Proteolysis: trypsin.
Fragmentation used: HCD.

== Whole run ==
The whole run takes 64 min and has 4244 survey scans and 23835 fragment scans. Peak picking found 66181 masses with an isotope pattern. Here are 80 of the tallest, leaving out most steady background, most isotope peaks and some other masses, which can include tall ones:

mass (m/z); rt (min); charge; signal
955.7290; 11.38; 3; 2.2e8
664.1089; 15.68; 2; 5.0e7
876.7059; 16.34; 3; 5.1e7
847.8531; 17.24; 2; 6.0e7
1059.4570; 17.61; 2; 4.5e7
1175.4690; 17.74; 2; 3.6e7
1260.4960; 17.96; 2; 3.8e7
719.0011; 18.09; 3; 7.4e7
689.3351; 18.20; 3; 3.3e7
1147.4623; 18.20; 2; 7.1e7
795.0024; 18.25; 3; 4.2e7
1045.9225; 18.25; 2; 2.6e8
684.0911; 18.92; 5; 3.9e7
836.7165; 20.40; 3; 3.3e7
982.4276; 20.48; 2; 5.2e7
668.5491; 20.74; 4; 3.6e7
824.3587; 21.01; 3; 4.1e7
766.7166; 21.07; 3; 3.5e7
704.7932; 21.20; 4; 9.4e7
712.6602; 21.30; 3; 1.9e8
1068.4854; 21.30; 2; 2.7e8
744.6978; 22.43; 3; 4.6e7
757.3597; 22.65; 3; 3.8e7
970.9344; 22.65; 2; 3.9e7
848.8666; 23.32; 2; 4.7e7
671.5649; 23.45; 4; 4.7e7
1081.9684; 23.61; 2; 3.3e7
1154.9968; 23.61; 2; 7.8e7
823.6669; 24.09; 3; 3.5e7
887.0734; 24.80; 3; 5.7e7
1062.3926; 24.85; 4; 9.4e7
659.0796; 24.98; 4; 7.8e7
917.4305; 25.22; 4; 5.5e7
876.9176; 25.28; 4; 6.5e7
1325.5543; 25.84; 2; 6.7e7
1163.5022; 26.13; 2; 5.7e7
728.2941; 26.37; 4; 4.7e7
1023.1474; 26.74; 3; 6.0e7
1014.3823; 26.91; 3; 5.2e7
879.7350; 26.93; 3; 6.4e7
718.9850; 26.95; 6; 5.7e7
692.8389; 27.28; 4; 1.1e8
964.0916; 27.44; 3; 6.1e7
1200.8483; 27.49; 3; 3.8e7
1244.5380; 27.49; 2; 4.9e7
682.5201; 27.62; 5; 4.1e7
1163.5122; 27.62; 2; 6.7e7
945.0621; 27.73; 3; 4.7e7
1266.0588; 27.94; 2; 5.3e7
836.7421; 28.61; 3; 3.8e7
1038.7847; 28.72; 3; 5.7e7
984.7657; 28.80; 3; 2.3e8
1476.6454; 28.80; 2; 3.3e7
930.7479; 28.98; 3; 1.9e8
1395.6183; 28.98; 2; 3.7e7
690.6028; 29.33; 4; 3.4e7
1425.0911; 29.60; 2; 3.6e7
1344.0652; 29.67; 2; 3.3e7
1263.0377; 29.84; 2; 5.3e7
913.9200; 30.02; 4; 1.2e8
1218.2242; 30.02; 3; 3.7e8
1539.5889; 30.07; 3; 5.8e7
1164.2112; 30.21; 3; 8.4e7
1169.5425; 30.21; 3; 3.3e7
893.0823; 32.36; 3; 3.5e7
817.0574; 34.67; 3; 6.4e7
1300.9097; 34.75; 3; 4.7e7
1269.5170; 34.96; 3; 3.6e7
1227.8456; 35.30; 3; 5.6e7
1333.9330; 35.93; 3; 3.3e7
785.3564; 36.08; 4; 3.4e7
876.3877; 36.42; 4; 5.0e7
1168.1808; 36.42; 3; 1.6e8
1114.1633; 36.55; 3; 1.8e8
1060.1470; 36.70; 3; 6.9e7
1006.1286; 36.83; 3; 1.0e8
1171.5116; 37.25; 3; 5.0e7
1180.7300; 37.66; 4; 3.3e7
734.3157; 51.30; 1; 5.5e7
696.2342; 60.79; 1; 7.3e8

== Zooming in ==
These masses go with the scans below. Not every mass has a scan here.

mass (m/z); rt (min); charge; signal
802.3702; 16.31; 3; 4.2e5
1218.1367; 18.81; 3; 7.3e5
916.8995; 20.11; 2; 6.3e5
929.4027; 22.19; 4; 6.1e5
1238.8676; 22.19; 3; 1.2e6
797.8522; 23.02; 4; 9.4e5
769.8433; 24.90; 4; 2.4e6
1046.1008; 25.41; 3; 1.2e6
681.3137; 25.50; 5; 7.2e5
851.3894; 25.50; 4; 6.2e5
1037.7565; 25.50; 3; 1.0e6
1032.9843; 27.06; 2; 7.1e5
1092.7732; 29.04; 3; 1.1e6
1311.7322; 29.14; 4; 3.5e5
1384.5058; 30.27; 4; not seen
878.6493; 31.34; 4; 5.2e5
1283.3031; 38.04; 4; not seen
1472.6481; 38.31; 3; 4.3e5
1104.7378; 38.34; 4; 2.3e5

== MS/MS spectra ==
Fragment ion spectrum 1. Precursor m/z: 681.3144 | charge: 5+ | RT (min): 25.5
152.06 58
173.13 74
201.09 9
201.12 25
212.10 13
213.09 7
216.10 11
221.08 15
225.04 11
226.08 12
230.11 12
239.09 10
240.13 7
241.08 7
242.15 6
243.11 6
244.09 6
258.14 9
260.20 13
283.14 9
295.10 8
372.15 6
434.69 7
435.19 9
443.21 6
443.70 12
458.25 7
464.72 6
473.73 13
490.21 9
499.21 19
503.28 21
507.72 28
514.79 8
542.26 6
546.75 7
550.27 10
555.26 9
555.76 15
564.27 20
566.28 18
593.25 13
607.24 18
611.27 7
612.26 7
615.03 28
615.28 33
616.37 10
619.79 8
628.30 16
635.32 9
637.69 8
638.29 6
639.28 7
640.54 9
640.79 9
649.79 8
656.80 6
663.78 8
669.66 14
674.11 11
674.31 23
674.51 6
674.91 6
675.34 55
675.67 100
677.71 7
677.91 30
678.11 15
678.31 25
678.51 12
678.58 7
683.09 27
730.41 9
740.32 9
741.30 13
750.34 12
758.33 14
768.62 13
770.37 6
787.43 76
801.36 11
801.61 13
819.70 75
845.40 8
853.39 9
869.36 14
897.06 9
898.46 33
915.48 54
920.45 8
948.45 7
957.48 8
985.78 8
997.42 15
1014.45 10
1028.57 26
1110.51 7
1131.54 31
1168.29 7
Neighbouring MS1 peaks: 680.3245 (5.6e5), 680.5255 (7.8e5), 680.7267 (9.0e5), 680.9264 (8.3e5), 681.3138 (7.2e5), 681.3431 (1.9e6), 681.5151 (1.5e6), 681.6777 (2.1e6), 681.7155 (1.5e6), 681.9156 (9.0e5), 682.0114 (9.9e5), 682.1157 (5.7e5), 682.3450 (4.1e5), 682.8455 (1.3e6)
Marked peaks:
635.32: y5+
750.34: y6+ +D
920.45: y8+ +AV
1131.54: y10+ +PN
566.28: y10++
819.70: y22+++
853.39: y23+++ +T
201.12: b2+ +SL
845.40: b8+
258.14: y2-NH3+
628.30: b6-NH3+
173.13: a2+
677.71: prec-H2O^5
677.91: prec-NH3^5
283.14: internal-PNA
678.11: prec-NH3^5 iso1
678.31: prec-NH3^5 iso2
678.51: prec-NH3^5 iso3
Best match: SLTQSQAETPSGDMHQHEGHIPNAVDSC(cam)LQK, high

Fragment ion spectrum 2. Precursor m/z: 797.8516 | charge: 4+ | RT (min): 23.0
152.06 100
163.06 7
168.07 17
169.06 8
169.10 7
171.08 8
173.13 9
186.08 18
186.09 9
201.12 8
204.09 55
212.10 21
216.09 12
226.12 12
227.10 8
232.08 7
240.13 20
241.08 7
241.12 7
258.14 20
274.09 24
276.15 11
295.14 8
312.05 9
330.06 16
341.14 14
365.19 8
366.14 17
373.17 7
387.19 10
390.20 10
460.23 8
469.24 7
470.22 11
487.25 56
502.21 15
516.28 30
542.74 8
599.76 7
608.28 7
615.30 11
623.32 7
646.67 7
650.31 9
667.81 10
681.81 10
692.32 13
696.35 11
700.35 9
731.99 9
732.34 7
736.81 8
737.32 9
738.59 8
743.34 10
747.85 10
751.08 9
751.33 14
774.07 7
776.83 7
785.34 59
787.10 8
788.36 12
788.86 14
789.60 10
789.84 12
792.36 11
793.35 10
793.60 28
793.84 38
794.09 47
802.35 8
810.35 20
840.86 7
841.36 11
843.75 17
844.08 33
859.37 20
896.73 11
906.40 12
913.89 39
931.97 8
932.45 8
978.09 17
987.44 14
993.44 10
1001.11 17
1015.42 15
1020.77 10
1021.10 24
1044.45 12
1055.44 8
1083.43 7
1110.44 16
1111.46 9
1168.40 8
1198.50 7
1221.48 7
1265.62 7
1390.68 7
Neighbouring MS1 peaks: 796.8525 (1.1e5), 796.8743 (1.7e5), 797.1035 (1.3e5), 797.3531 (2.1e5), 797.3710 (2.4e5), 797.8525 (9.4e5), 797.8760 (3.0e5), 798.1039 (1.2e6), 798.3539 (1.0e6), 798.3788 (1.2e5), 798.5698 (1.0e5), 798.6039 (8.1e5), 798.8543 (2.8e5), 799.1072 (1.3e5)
Marked peaks:
276.15: y2+ +EK
390.20: y3+ +N
487.25: y4+ +P
650.31: y5+ +Y
1110.44: y9+
736.81: y12++ +PHQ
785.34: y13++ +P
913.89: y16++ +GAE
1044.45: y18++ +NF
1020.77: y26+++
258.14: b2+ +KE
387.19: b3+ +E
502.21: b4+ +D
615.30: b5+ +L
859.37: b7+ +ED
608.28: b10++ +KNN
681.81: b11++ +F
373.17: y3-NH3+
469.24: y4-H2O+
470.22: y4-NH3+
1221.48: y10-NH3+
776.83: y13-NH3++
840.86: y14-H2O++
240.13: b2-H2O+
241.12: b2-NH3+
841.36: b7-H2O+
542.74: b9-NH3++
599.76: b10-NH3++
737.32: b13-NH3++
793.35: prec-H2O++++
793.60: prec-NH3++++
341.14: internal-PNE
460.23: internal-PPHQ
793.84: prec-NH3++++ iso1
794.09: prec-NH3++++ iso2
1021.10: y26+++ iso1
Best match: KEEDLEDKNNFGAEPPHQNGEC(cam)YPNEK, very high

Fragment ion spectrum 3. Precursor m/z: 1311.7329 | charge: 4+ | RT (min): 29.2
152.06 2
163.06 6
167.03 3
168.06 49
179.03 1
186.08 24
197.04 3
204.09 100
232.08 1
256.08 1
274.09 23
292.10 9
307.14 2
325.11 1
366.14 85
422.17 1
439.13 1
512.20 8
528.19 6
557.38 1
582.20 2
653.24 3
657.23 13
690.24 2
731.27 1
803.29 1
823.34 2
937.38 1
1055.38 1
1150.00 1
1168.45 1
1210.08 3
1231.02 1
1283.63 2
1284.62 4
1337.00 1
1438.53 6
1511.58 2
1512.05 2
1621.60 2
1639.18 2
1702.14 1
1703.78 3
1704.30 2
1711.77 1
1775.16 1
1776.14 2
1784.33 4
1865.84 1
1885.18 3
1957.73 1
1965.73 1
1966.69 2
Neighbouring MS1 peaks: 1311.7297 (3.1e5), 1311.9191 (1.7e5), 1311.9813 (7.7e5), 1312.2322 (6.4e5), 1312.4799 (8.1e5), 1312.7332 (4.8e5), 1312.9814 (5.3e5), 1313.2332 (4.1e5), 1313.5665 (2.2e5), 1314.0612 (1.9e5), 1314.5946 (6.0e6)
Marked peaks:
307.14: y2+ +C(cam)K
422.17: y3+ +D
582.20: y4+ +C(cam)
653.24: y5+ +A
823.34: y7+ +GL
937.38: y8+ +N
1511.58: y13+
439.13: b3+ +C(cam)DY
168.06: HexNAc-2H2O oxonium
186.08: HexNAc-H2O oxonium
204.09: HexNAc oxonium
274.09: NeuAc-H2O oxonium
292.10: NeuAc oxonium
366.14: HexHexNAc oxonium
512.20: HexHexNAcFuc oxonium
528.19: Hex2HexNAc oxonium
657.23: HexHexNAcNeuAc oxonium
1337.00: Y0++
1438.53: Y1++
Best match: C(cam)DYYGC(cam)NQTADDC(cam)LNGLAC(cam)DC(cam)K, glycosylated (about 2571 Da of glycan, composition uncertain), high

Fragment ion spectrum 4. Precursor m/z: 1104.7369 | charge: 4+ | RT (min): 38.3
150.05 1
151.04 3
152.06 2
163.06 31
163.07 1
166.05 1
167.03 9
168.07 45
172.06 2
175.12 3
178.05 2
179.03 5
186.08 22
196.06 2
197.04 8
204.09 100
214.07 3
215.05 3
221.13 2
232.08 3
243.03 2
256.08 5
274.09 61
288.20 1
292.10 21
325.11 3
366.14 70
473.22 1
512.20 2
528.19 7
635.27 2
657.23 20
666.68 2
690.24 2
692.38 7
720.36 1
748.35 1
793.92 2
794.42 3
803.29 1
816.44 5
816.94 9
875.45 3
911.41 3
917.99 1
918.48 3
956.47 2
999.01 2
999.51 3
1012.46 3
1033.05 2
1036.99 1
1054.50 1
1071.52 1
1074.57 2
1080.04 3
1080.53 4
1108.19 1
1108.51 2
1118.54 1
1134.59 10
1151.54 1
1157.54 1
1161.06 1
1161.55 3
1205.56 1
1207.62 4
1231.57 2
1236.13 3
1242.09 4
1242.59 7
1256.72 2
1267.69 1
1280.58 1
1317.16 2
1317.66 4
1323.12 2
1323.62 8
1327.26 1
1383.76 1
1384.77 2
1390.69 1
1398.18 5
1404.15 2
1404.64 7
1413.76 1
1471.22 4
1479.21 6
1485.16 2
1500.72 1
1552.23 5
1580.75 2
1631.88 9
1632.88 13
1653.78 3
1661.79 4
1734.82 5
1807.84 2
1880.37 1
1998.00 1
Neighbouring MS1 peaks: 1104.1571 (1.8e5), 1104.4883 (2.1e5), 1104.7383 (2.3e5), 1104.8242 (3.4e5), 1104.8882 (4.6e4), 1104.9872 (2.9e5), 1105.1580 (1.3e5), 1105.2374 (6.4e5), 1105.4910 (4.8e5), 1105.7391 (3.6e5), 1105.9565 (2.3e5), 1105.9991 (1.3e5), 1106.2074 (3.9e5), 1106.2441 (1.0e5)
Marked peaks:
175.12: y1+ +R
635.27: b5+
748.35: b6+ +L
911.41: b7+ +Y
1012.46: b8+ +T
168.07: HexNAc-2H2O oxonium
186.08: HexNAc-H2O oxonium
204.09: HexNAc oxonium
274.09: NeuAc-H2O oxonium
292.10: NeuAc oxonium
366.14: HexHexNAc oxonium
512.20: HexHexNAcFuc oxonium
528.19: Hex2HexNAc oxonium
657.23: HexHexNAcNeuAc oxonium
1033.05: Y0++
1134.59: Y1++
1207.62: Y1+Fuc++
1236.13: Y2++
1317.16: Y3++
1398.18: Y4++
1479.21: Y5++
1317.66: Y3++ iso1
Best match: KDFEDLYTPVN(HexNAc4Hex5Fuc1NeuAc2)GSIVIVR, high

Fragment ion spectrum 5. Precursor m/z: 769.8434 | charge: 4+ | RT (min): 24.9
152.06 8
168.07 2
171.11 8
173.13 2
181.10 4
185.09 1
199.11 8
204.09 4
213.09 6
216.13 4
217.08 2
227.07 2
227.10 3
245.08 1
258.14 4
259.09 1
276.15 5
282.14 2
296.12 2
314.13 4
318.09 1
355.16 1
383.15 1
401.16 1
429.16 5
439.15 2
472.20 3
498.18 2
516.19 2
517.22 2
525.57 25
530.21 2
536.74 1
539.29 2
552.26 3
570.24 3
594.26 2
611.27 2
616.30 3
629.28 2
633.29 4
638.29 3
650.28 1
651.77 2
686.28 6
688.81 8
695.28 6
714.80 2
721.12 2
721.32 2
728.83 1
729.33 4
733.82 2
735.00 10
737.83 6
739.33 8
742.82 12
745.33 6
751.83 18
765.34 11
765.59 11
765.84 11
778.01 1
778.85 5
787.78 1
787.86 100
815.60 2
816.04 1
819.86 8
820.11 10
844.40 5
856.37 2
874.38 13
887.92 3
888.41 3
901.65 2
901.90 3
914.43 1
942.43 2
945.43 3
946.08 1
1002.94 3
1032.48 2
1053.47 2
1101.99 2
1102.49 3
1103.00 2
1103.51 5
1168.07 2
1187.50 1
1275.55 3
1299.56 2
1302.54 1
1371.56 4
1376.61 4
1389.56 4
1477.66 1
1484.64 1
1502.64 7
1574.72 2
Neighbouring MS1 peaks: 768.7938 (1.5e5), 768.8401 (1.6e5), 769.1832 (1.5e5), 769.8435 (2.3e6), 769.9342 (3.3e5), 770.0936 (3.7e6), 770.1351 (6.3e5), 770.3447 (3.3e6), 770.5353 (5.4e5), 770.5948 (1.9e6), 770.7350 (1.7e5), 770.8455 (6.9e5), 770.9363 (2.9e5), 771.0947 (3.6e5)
Marked peaks:
276.15: y2+ +EK
633.29: y5+ +PME
1032.48: y9+
1103.51: y10+ +A
552.26: y10++
1275.55: y12+ +GD
638.29: y12++
1376.61: y13+ +T
688.81: y13++
1477.66: y14+ +T
739.33: y14++
1574.72: y15+ +P
787.86: y15++
525.57: y15+++
844.40: y16++ +L
887.92: y17++ +S
945.43: y18++ +D
1002.94: y19++ +D
1053.47: y20++ +T
1101.99: y21++ +P
735.00: y21+++
778.01: y22+++ +E
216.13: b2+ +SK
517.22: b5+ +EGD
616.30: b6+ +V
745.33: b7+ +E
874.38: b8+ +E
536.74: b10++ +PT
1187.50: b11+ +D
594.26: b11++
1302.54: b12+ +D
651.77: b12++
1389.56: b13+ +S
695.28: b13++
1502.64: b14+ +L
751.83: b14++
258.14: y2-H2O+
629.28: y12-H2O++
778.85: y15-H2O++
199.11: b2-NH3+
856.37: b8-H2O+
1371.56: b13-H2O+
686.28: b13-H2O++
1484.64: b14-H2O+
742.82: b14-H2O++
765.34: prec-H2O++++
765.59: prec-NH3++++
217.08: internal-TD
227.10: internal-EP
259.09: internal-EE
296.12: internal-PTD-H2O
314.13: internal-PTD
318.09: internal-DDS
401.16: internal-EGDV
429.16: internal-PTDD
472.20: internal-PTTGD
516.19: internal-PTDDS
765.84: prec-NH3++++ iso1
888.41: y17++ iso1
1102.49: y21++ iso1
Best match: SKEGDVEEPTDDSLPTTGDAGGREPMEEK, very high

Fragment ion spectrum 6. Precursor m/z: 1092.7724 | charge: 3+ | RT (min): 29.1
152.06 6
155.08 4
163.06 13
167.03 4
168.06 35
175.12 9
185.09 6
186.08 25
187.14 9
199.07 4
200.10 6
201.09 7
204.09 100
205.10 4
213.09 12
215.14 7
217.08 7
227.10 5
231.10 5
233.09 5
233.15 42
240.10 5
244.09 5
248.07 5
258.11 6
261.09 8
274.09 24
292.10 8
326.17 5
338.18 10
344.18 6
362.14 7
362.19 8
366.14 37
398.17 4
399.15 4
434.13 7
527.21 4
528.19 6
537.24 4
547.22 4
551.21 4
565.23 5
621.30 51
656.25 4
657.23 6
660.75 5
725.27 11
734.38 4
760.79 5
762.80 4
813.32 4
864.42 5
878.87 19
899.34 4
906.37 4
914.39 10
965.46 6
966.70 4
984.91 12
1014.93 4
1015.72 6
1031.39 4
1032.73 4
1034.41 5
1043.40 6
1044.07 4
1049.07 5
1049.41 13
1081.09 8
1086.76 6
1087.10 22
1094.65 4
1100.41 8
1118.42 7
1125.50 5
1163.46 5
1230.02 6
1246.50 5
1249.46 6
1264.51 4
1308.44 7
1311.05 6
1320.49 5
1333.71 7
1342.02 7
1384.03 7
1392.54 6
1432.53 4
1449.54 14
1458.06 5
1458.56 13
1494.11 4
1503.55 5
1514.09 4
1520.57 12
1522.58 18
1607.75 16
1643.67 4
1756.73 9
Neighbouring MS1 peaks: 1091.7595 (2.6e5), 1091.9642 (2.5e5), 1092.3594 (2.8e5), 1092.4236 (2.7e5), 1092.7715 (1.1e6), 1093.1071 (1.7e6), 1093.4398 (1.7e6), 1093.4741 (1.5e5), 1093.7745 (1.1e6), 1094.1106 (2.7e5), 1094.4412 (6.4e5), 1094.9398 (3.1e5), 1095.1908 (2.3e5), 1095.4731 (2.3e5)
Marked peaks:
233.15: y2+ +TI
362.19: y3+ +E
1756.73: y15+
878.87: y15++
914.39: y16++ +A
200.10: b2+ +QA
1031.39: b9+
1118.42: b10+ +S
1249.46: b11+ +M
1320.49: b12+ +A
1449.54: b13+ +E
1520.57: b14+ +A
1342.02: b24++
1392.54: b25++ +T
1458.06: b26++ +M
1522.58: b27++ +E
215.14: y2-H2O+
344.18: y3-H2O+
398.17: b4-H2O+
399.15: b4-NH3+
527.21: b5-NH3+
656.25: b6-NH3+
899.34: b8-NH3+
1100.41: b10-H2O+
1432.53: b13-NH3+
1503.55: b14-NH3+
1384.03: b25-NH3++
1086.76: prec-H2O+++
1087.10: prec-NH3+++
362.14: internal-ETM
565.23: internal-PESNH
1458.56: b26++ iso1
Best match: QASEQENEDSMAEAPESNHPEDQETMETI, high

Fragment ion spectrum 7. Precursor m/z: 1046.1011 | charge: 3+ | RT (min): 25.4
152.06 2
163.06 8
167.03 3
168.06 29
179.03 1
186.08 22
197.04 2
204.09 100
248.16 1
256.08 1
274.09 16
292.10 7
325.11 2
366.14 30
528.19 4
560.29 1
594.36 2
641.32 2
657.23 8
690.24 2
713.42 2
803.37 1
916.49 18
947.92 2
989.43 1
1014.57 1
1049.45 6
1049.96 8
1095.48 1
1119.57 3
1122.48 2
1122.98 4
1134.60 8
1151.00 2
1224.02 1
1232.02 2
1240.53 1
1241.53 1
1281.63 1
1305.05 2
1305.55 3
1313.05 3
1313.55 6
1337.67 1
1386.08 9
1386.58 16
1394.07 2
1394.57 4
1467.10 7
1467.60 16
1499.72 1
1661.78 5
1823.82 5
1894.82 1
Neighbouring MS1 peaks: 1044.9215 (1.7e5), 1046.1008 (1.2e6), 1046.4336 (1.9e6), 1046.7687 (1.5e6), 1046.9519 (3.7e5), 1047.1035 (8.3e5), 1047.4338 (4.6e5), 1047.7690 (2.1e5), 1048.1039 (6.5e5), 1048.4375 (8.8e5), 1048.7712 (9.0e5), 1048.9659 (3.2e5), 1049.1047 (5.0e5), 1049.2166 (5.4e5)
Marked peaks: none made
Best match: unidentified

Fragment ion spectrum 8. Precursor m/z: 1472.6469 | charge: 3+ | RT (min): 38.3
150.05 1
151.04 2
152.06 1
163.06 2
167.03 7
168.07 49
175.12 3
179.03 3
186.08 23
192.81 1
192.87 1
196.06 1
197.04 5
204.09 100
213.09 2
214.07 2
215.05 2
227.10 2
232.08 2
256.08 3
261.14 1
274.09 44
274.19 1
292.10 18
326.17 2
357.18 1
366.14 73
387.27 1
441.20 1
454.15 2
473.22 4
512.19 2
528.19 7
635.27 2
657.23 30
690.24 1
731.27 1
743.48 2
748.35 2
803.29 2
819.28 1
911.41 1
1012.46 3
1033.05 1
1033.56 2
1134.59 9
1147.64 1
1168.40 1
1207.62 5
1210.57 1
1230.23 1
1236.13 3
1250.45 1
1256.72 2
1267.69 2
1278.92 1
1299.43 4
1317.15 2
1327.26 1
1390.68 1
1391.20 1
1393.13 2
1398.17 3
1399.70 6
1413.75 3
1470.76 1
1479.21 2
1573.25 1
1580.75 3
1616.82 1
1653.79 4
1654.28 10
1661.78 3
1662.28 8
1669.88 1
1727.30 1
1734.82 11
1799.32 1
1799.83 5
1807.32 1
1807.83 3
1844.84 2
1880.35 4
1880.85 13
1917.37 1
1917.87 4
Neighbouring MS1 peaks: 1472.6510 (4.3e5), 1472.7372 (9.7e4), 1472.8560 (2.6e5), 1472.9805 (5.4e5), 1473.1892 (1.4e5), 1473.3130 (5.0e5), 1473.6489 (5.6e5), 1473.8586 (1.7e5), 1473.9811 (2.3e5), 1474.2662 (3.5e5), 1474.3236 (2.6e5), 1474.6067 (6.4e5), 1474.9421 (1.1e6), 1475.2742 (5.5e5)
Marked peaks:
175.12: y1+ +R
274.19: y2+ +V
387.27: y3+ +I
743.48: y7+
635.27: b5+
748.35: b6+ +L
911.41: b7+ +Y
1012.46: b8+ +T
227.10: b2-NH3+
168.07: HexNAc-2H2O oxonium
186.08: HexNAc-H2O oxonium
204.09: HexNAc oxonium
274.09: NeuAc-H2O oxonium
292.10: NeuAc oxonium
366.14: HexHexNAc oxonium
512.19: HexHexNAcFuc oxonium
528.19: Hex2HexNAc oxonium
657.23: HexHexNAcNeuAc oxonium
1033.05: Y0++
1134.59: Y1++
1207.62: Y1+Fuc++
1236.13: Y2++
1317.15: Y3++
1398.17: Y4++
1479.21: Y5++
1033.56: Y0++ iso1
Best match: KDFEDLYTPVN(HexNAc4Hex5Fuc1NeuAc2)GSIVIVR, high

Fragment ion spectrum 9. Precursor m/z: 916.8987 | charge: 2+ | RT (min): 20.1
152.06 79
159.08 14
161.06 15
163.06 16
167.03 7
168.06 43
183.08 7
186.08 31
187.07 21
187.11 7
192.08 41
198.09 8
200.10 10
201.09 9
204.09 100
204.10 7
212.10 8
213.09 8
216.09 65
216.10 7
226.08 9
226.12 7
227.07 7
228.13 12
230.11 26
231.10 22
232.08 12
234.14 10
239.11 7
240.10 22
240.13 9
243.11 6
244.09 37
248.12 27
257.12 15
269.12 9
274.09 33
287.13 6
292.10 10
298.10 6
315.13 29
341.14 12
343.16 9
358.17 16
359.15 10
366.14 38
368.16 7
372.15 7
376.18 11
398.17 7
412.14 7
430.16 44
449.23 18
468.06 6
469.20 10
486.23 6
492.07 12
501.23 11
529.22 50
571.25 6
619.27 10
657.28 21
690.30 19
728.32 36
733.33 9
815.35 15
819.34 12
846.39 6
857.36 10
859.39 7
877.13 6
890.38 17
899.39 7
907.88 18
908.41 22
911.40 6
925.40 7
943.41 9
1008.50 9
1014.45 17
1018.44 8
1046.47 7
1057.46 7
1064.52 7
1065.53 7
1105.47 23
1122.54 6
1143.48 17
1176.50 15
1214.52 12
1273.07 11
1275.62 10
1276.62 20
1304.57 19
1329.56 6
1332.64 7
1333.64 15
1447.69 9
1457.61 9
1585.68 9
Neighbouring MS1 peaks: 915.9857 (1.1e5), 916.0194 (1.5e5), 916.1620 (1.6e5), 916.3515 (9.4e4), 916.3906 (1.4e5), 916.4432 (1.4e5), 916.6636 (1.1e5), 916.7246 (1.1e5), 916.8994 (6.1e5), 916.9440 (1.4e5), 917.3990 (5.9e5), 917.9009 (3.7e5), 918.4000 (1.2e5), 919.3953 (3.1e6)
Marked peaks:
248.12: y2+ +QT
376.18: y3+ +Q
619.27: y5+ +DQ
690.30: y6+ +A
819.34: y7+ +E
890.38: y8+ +A
1018.44: y9+ +Q
1105.47: y10+ +S
1176.50: y11+ +A
1304.57: y12+ +Q
187.07: b2+ +DA
315.13: b3+ +Q
430.16: b4+ +D
529.22: b5+ +V
657.28: b6+ +Q
728.32: b7+ +A
815.35: b8+ +S
943.41: b9+ +Q
1014.45: b10+ +A
1143.48: b11+ +E
1214.52: b12+ +A
1329.56: b13+ +D
1457.61: b14+ +Q
1585.68: b15+ +Q
230.11: y2-H2O+
231.10: y2-NH3+
358.17: y3-H2O+
359.15: y3-NH3+
486.23: y4-H2O+
298.10: b3-NH3+
412.14: b4-H2O+
925.40: b9-H2O+
159.08: a2+
287.13: a3+
501.23: a5+
907.88: prec-H2O++
343.16: internal-QDV
372.15: internal-DQQ
Best match: DAQDVQASQAEADQQQT, very high

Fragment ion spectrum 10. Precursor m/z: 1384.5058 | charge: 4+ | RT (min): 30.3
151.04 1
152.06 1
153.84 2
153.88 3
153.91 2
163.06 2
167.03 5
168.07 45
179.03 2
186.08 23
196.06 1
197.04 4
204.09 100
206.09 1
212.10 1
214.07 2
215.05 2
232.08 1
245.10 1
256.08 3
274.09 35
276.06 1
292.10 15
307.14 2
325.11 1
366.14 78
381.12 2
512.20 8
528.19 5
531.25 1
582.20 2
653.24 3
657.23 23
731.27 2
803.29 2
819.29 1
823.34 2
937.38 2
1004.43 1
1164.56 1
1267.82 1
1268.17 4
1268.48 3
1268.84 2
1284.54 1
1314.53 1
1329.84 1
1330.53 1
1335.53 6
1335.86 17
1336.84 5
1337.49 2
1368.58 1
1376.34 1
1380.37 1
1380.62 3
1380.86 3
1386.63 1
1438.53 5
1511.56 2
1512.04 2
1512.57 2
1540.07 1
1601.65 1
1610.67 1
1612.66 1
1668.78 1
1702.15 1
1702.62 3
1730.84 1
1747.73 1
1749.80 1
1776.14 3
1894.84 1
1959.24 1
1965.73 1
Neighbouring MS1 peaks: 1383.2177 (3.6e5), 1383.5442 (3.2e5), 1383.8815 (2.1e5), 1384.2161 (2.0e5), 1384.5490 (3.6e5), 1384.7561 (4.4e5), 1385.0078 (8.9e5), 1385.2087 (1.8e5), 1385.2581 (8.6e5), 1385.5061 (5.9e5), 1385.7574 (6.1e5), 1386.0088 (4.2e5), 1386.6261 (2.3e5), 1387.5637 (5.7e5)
Marked peaks:
307.14: y2+ +C(cam)K
582.20: y4+ +C(cam)D
653.24: y5+ +A
823.34: y7+ +GL
937.38: y8+ +N
276.06: b2+ +C(cam)D
168.07: HexNAc-2H2O oxonium
186.08: HexNAc-H2O oxonium
204.09: HexNAc oxonium
274.09: NeuAc-H2O oxonium
292.10: NeuAc oxonium
366.14: HexHexNAc oxonium
512.20: HexHexNAcFuc oxonium
528.19: Hex2HexNAc oxonium
657.23: HexHexNAcNeuAc oxonium
1438.53: Y1++
1511.56: Y1+Fuc++
1540.07: Y2++
381.12: internal-YGC(cam)
Best match: C(cam)DYYGC(cam)NQTADDC(cam)LNGLAC(cam)DC(cam)K plus an N-glycan near 2862 Da; its composition is open, high

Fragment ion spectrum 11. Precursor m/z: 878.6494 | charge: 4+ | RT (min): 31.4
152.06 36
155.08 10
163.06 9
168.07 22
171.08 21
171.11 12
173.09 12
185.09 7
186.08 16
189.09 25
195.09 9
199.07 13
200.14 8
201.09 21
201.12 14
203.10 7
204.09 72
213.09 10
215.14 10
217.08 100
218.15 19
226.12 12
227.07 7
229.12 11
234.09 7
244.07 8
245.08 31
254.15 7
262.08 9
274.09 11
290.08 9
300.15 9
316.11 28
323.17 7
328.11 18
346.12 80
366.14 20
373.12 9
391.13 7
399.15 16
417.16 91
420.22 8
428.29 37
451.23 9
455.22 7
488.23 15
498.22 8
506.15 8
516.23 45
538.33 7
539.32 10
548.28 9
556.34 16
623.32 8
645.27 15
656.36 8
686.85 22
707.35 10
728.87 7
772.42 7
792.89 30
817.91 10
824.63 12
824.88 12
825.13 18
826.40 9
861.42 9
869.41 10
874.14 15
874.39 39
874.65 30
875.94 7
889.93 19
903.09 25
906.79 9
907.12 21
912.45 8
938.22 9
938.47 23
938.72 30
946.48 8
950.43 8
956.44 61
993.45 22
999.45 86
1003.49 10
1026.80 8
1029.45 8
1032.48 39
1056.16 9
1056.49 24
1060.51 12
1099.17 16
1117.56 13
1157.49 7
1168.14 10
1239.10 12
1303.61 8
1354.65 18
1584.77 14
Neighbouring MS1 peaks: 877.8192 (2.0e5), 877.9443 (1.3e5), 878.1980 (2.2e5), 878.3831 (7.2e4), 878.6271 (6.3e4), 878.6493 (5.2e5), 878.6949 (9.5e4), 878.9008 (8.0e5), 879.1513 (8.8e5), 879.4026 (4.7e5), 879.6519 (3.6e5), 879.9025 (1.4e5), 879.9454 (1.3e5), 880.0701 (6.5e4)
Marked peaks:
218.15: y2+ +AK
428.29: y4+ +PL
556.34: y5+ +Q
772.42: y7+ +TD
420.22: y11+++
686.85: y12++ +N
1584.77: y14+ +PD
792.89: y14++
861.42: y15++ +H
889.93: y16++ +G
946.48: y17++ +L
1003.49: y18++ +N
1060.51: y19++ +N
707.35: y19+++
1239.10: y22++ +DEL
826.40: y22+++
1303.61: y23++ +E
869.41: y23+++
903.09: y24+++ +T
956.44: y25+++ +C(cam)
999.45: y26+++ +E
1032.48: y27+++ +V
1056.16: y28+++ +A
1099.17: y29+++ +E
824.63: y29++++
217.08: b2+ +TD
346.12: b3+ +E
417.16: b4+ +A
516.23: b5+ +V
645.27: b6+ +E
200.14: y2-H2O+
201.12: y2-NH3+
539.32: y5-NH3+
199.07: b2-H2O+
328.11: b3-H2O+
399.15: b4-H2O+
498.22: b5-H2O+
189.09: a2+
488.23: a5+
874.14: prec-H2O++++
874.39: prec-NH3++++
171.11: internal-AV
173.09: internal-EA-CO
185.09: internal-PD-CO
195.09: internal-GH
201.09: internal-EA
203.10: internal-TT
213.09: internal-PD
226.12: internal-QP
227.07: internal-DE-H2O
229.12: internal-VE
234.09: internal-C(cam)T-CO
244.07: internal-C(cam)T-H2O
245.08: internal-DE
262.08: internal-C(cam)T
290.08: internal-EC(cam)
300.15: internal-EAV
316.11: internal-DEA
373.12: internal-EC(cam)T-H2O
391.13: internal-EC(cam)T
455.22: internal-PDNK
506.15: internal-C(cam)TED
824.88: y29++++ iso1
825.13: y29++++ iso2
874.65: prec-NH3++++ iso1
1056.49: y28+++ iso1
Best match: TDEAVEC(cam)TEDELNNLGHPDNKEQTTDQPLAK, very high

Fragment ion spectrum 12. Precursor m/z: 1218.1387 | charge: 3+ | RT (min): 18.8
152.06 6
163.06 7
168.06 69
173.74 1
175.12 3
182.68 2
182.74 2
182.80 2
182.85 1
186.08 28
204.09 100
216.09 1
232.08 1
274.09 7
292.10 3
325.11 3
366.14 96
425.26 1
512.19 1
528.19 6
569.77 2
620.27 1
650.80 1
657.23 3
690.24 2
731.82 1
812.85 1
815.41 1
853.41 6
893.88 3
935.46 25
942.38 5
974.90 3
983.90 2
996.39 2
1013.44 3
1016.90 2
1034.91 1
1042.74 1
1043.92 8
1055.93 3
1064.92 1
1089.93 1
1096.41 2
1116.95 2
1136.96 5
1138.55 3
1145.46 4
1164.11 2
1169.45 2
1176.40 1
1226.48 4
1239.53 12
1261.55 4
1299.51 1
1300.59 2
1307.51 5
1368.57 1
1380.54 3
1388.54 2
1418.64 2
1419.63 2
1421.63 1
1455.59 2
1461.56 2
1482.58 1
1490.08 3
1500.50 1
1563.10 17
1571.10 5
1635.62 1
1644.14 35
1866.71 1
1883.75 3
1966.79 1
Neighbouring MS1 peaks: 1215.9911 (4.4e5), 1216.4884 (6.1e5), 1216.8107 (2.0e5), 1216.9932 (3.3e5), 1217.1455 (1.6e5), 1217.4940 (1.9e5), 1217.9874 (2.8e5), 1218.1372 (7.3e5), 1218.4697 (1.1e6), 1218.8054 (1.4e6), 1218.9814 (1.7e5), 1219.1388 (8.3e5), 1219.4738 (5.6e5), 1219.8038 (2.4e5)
Marked peaks:
175.12: y1+ +R
425.26: y3+ +HL
853.41: y7+
1013.44: y8+ +C(cam)
1239.53: y10+ +PE
620.27: y10++
1368.57: y11+ +E
1455.59: y12+ +S
168.06: HexNAc-2H2O oxonium
186.08: HexNAc-H2O oxonium
204.09: HexNAc oxonium
366.14: HexHexNAc oxonium
512.19: HexHexNAcFuc oxonium
528.19: Hex2HexNAc oxonium
942.38: Y0++
1043.92: Y1++
1116.95: Y1+Fuc++
1145.46: Y2++
1226.48: Y3++
1307.51: Y4++
1388.54: Y5++
1883.75: Y0+
Best match: GPNC(cam)SEPEC(cam)PGNC(cam)HLR, glycosylated (about 1769 Da of glycan, composition uncertain), high

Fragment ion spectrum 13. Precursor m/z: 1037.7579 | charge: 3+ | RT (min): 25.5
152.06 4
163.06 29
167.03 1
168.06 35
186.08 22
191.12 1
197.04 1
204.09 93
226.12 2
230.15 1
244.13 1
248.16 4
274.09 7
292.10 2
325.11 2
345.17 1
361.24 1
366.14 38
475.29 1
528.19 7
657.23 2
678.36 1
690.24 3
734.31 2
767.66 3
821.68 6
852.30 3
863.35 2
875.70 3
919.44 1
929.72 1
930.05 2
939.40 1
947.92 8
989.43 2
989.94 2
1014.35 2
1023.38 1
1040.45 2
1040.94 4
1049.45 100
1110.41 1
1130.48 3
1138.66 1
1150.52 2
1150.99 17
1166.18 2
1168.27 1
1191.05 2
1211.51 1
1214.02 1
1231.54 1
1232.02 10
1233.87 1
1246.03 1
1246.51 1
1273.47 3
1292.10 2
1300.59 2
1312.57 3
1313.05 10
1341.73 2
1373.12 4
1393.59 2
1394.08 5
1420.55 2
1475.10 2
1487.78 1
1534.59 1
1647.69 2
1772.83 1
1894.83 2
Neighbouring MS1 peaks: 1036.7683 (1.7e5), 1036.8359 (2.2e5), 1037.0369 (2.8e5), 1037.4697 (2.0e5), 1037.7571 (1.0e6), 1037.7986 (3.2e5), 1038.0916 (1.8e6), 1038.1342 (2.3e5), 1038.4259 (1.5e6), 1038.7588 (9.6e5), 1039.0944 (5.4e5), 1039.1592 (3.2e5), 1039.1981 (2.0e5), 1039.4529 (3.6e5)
Marked peaks:
248.16: y2+ +TK
361.24: y3+ +I
475.29: y4+ +N
244.13: b2+ +KD
345.17: b3+ +T
734.31: b6+ +C(cam)TQ
863.35: b7+ +E
1023.38: b8+ +C(cam)
1110.41: b9+ +S
1273.47: b10+ +Y
1420.55: b11+ +F
1534.59: b12+ +N
1647.69: b13+ +I
230.15: y2-H2O+
226.12: b2-H2O+
168.06: HexNAc-2H2O oxonium
186.08: HexNAc-H2O oxonium
204.09: HexNAc oxonium
366.14: HexHexNAc oxonium
528.19: Hex2HexNAc oxonium
767.66: Y2+++
821.68: Y3+++
875.70: Y4+++
929.72: Y5+++
947.92: Y0++
1049.45: Y1++
1150.99: Y2++
1232.02: Y3++
1313.05: Y4++
1394.08: Y5++
1894.83: Y0+
930.05: Y5+++ iso1
Best match: KDTC(cam)TQEC(cam)SYFNITK carrying about 1216 Da of N-glycan of unsettled composition, high

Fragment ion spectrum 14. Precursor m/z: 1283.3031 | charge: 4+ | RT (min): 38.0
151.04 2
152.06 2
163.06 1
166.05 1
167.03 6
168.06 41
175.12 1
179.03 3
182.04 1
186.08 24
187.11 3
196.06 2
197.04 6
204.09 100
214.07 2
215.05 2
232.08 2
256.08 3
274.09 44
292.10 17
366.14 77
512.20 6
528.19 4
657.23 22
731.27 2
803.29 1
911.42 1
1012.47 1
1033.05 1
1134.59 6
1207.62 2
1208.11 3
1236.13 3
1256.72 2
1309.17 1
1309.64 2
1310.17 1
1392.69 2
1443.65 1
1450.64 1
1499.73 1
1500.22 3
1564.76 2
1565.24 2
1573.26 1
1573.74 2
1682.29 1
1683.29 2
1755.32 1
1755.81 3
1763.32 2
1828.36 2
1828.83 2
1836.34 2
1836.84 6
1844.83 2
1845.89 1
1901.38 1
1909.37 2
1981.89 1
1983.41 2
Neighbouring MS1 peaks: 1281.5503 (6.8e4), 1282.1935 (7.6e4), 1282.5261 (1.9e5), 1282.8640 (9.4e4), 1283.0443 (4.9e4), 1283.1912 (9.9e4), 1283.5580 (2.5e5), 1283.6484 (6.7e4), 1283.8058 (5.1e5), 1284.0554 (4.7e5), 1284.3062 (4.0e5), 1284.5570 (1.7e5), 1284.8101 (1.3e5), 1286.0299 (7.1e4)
Marked peaks: none made
Best match: no reliable match

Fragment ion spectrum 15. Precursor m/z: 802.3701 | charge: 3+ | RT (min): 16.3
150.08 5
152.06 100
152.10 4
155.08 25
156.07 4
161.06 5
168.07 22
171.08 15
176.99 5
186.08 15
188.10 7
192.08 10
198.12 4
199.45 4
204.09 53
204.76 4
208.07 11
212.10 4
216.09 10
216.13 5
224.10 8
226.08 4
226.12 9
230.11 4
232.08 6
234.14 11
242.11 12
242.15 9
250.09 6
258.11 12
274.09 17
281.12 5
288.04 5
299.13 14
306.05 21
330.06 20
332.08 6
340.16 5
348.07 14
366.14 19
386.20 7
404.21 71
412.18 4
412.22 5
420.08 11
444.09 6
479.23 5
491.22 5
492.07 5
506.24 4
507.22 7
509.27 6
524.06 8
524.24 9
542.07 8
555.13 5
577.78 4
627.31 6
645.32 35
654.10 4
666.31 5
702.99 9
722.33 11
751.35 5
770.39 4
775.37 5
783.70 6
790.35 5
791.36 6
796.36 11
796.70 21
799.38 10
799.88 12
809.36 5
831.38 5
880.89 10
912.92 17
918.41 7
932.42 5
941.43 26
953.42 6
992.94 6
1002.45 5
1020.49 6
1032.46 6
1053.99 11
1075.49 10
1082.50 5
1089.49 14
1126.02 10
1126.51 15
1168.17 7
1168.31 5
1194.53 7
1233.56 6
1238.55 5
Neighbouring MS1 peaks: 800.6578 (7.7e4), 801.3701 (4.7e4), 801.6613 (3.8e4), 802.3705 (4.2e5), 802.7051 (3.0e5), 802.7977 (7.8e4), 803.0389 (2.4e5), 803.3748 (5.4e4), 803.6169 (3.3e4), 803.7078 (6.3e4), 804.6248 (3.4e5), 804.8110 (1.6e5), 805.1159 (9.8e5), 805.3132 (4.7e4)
Marked peaks:
234.14: y2+ +SK
404.21: y4+ +P(ox)G
645.32: y7+ +P(ox)GA
831.38: y9+ +GE
918.41: y10+ +S
1032.46: y11+ +N
1089.49: y12+ +G
799.38: y17++
912.92: y20++ +P(ox)GG
941.43: y21++ +G
1053.99: y23++ +PQ
1082.50: y24++ +G
1126.02: y25++ +S
155.08: b2+ +GP
242.11: b3+ +S
299.13: b4+ +G
524.24: b6+ +PQ
1075.49: b13+
880.89: b20++
216.13: y2-H2O+
386.20: y4-H2O+
627.31: y7-H2O+
932.42: y21-H2O++
224.10: b3-H2O+
281.12: b4-H2O+
506.24: b6-H2O+
507.22: b6-NH3+
790.35: b10-H2O+
992.94: b23-NH3++
796.36: prec-H2O+++
796.70: prec-NH3+++
212.10: internal-GGP
258.11: internal-P(ox)GS
340.16: internal-GPQG
412.18: internal-P(ox)GAP(ox)G
412.22: internal-P(ox)GP(ox)K
509.27: internal-PP(ox)GP(ox)K
799.88: y17++ iso1
1126.51: y25++ iso1
Best match: GPSGPQGP(ox)GGPP(ox)GP(ox)KGNSGEP(ox)GAP(ox)GSK, low; GPSGPQGP(ox)GGP(ox)P(ox)GPKGNSGEP(ox)GAP(ox)GSK, very low
These differ only in where the modification sits.

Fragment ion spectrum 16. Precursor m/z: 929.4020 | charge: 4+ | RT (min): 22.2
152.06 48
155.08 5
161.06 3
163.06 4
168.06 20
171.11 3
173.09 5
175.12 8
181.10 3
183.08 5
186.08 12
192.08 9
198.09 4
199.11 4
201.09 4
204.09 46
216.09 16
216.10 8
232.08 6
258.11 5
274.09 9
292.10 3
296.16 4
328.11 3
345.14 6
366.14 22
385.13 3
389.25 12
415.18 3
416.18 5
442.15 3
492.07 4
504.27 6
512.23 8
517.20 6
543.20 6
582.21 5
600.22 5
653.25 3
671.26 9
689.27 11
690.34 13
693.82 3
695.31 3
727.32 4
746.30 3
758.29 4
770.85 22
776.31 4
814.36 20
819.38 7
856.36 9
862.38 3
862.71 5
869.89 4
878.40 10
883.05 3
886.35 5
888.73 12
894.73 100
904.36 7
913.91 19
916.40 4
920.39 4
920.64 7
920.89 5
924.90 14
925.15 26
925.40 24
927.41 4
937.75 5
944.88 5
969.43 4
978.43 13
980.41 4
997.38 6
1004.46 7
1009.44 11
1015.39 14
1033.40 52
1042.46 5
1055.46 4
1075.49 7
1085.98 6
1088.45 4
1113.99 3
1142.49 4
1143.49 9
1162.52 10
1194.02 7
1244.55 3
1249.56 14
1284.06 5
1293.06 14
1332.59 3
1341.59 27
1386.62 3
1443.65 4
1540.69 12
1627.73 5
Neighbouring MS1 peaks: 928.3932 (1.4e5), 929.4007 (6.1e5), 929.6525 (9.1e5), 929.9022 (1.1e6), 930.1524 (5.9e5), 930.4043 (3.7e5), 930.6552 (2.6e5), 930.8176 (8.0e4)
Marked peaks:
175.12: y1+ +R
389.25: y3+ +TL
504.27: y4+ +D
690.34: y6+ +GE
819.38: y7+ +E
1004.46: y9+ +GQ
1075.49: y10+ +A
1162.52: y11+ +S
1249.56: y12+ +S
1386.62: y13+ +H
693.82: y13++
1443.65: y14+ +G
1540.69: y15+ +P
770.85: y15++
1627.73: y16+ +S
814.36: y16++
878.40: y17++ +Q
913.91: y18++ +A
978.43: y19++ +E
1042.46: y20++ +Q
695.31: y20+++
1085.98: y21++ +S
1143.49: y22++ +D
1194.02: y23++ +T
1244.55: y24++ +T
1293.06: y25++ +P
862.38: y25+++
1341.59: y26++ +P
894.73: y26+++
937.75: y27+++ +E
1009.44: y29+++ +SQ
201.09: b2+ +EA
689.27: b8+
776.31: b9+ +S
904.36: b10+ +Q
1033.40: b11+ +E
969.43: y19-H2O++
1284.06: y25-H2O++
1332.59: y26-H2O++
183.08: b2-H2O+
385.13: b4-H2O+
442.15: b5-H2O+
543.20: b6-H2O+
600.22: b7-H2O+
671.26: b8-H2O+
758.29: b9-H2O+
886.35: b10-H2O+
1015.39: b11-H2O+
173.09: a2+
924.90: prec-H2O++++
925.15: prec-NH3++++
155.08: internal-PG
171.11: internal-PT-CO
181.10: internal-PT-H2O
198.09: internal-SQ-H2O
199.11: internal-PT
216.10: internal-SQ
258.11: internal-QE
296.16: internal-PPT
345.14: internal-SQE
415.18: internal-PTTD
416.18: internal-ASQE
512.23: internal-PPTTD
862.71: y25+++ iso1
925.40: prec-NH3++++ iso1
Best match: EASDGTGASQEPPTTDSQEAQSPGHSSAGQEGEDTLR, very high

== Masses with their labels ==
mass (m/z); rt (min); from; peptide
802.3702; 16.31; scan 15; GPSGPQGP(ox)GGPP(ox)GP(ox)KGNSGEP(ox)GAP(ox)GSK (only a guess)
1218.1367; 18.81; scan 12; GPNC(cam)SEPEC(cam)PGNC(cam)HLR plus an N-glycan near 1769 Da; its composition is open
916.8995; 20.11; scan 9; DAQDVQASQAEADQQQT
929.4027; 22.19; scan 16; EASDGTGASQEPPTTDSQEAQSPGHSSAGQEGEDTLR
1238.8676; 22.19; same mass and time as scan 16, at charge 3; EASDGTGASQEPPTTDSQEAQSPGHSSAGQEGEDTLR
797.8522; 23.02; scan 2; KEEDLEDKNNFGAEPPHQNGEC(cam)YPNEK
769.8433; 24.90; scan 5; SKEGDVEEPTDDSLPTTGDAGGREPMEEK
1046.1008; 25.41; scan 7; not assigned
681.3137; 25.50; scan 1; SLTQSQAETPSGDMHQHEGHIPNAVDSC(cam)LQK
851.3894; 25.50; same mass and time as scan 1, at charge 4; SLTQSQAETPSGDMHQHEGHIPNAVDSC(cam)LQK
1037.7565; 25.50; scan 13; KDTC(cam)TQEC(cam)SYFNITK with an N-glycan of about 1216 Da, composition not settled
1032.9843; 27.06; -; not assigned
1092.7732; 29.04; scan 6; QASEQENEDSMAEAPESNHPEDQETMETI
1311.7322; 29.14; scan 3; C(cam)DYYGC(cam)NQTADDC(cam)LNGLAC(cam)DC(cam)K carrying about 2571 Da of N-glycan of unsettled composition
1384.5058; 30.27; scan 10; C(cam)DYYGC(cam)NQTADDC(cam)LNGLAC(cam)DC(cam)K, glycosylated (about 2862 Da of glycan, composition uncertain)
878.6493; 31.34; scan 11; TDEAVEC(cam)TEDELNNLGHPDNKEQTTDQPLAK
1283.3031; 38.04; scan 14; not assigned
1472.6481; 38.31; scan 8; KDFEDLYTPVN(HexNAc4Hex5Fuc1NeuAc2)GSIVIVR
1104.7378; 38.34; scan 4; KDFEDLYTPVN(HexNAc4Hex5Fuc1NeuAc2)GSIVIVR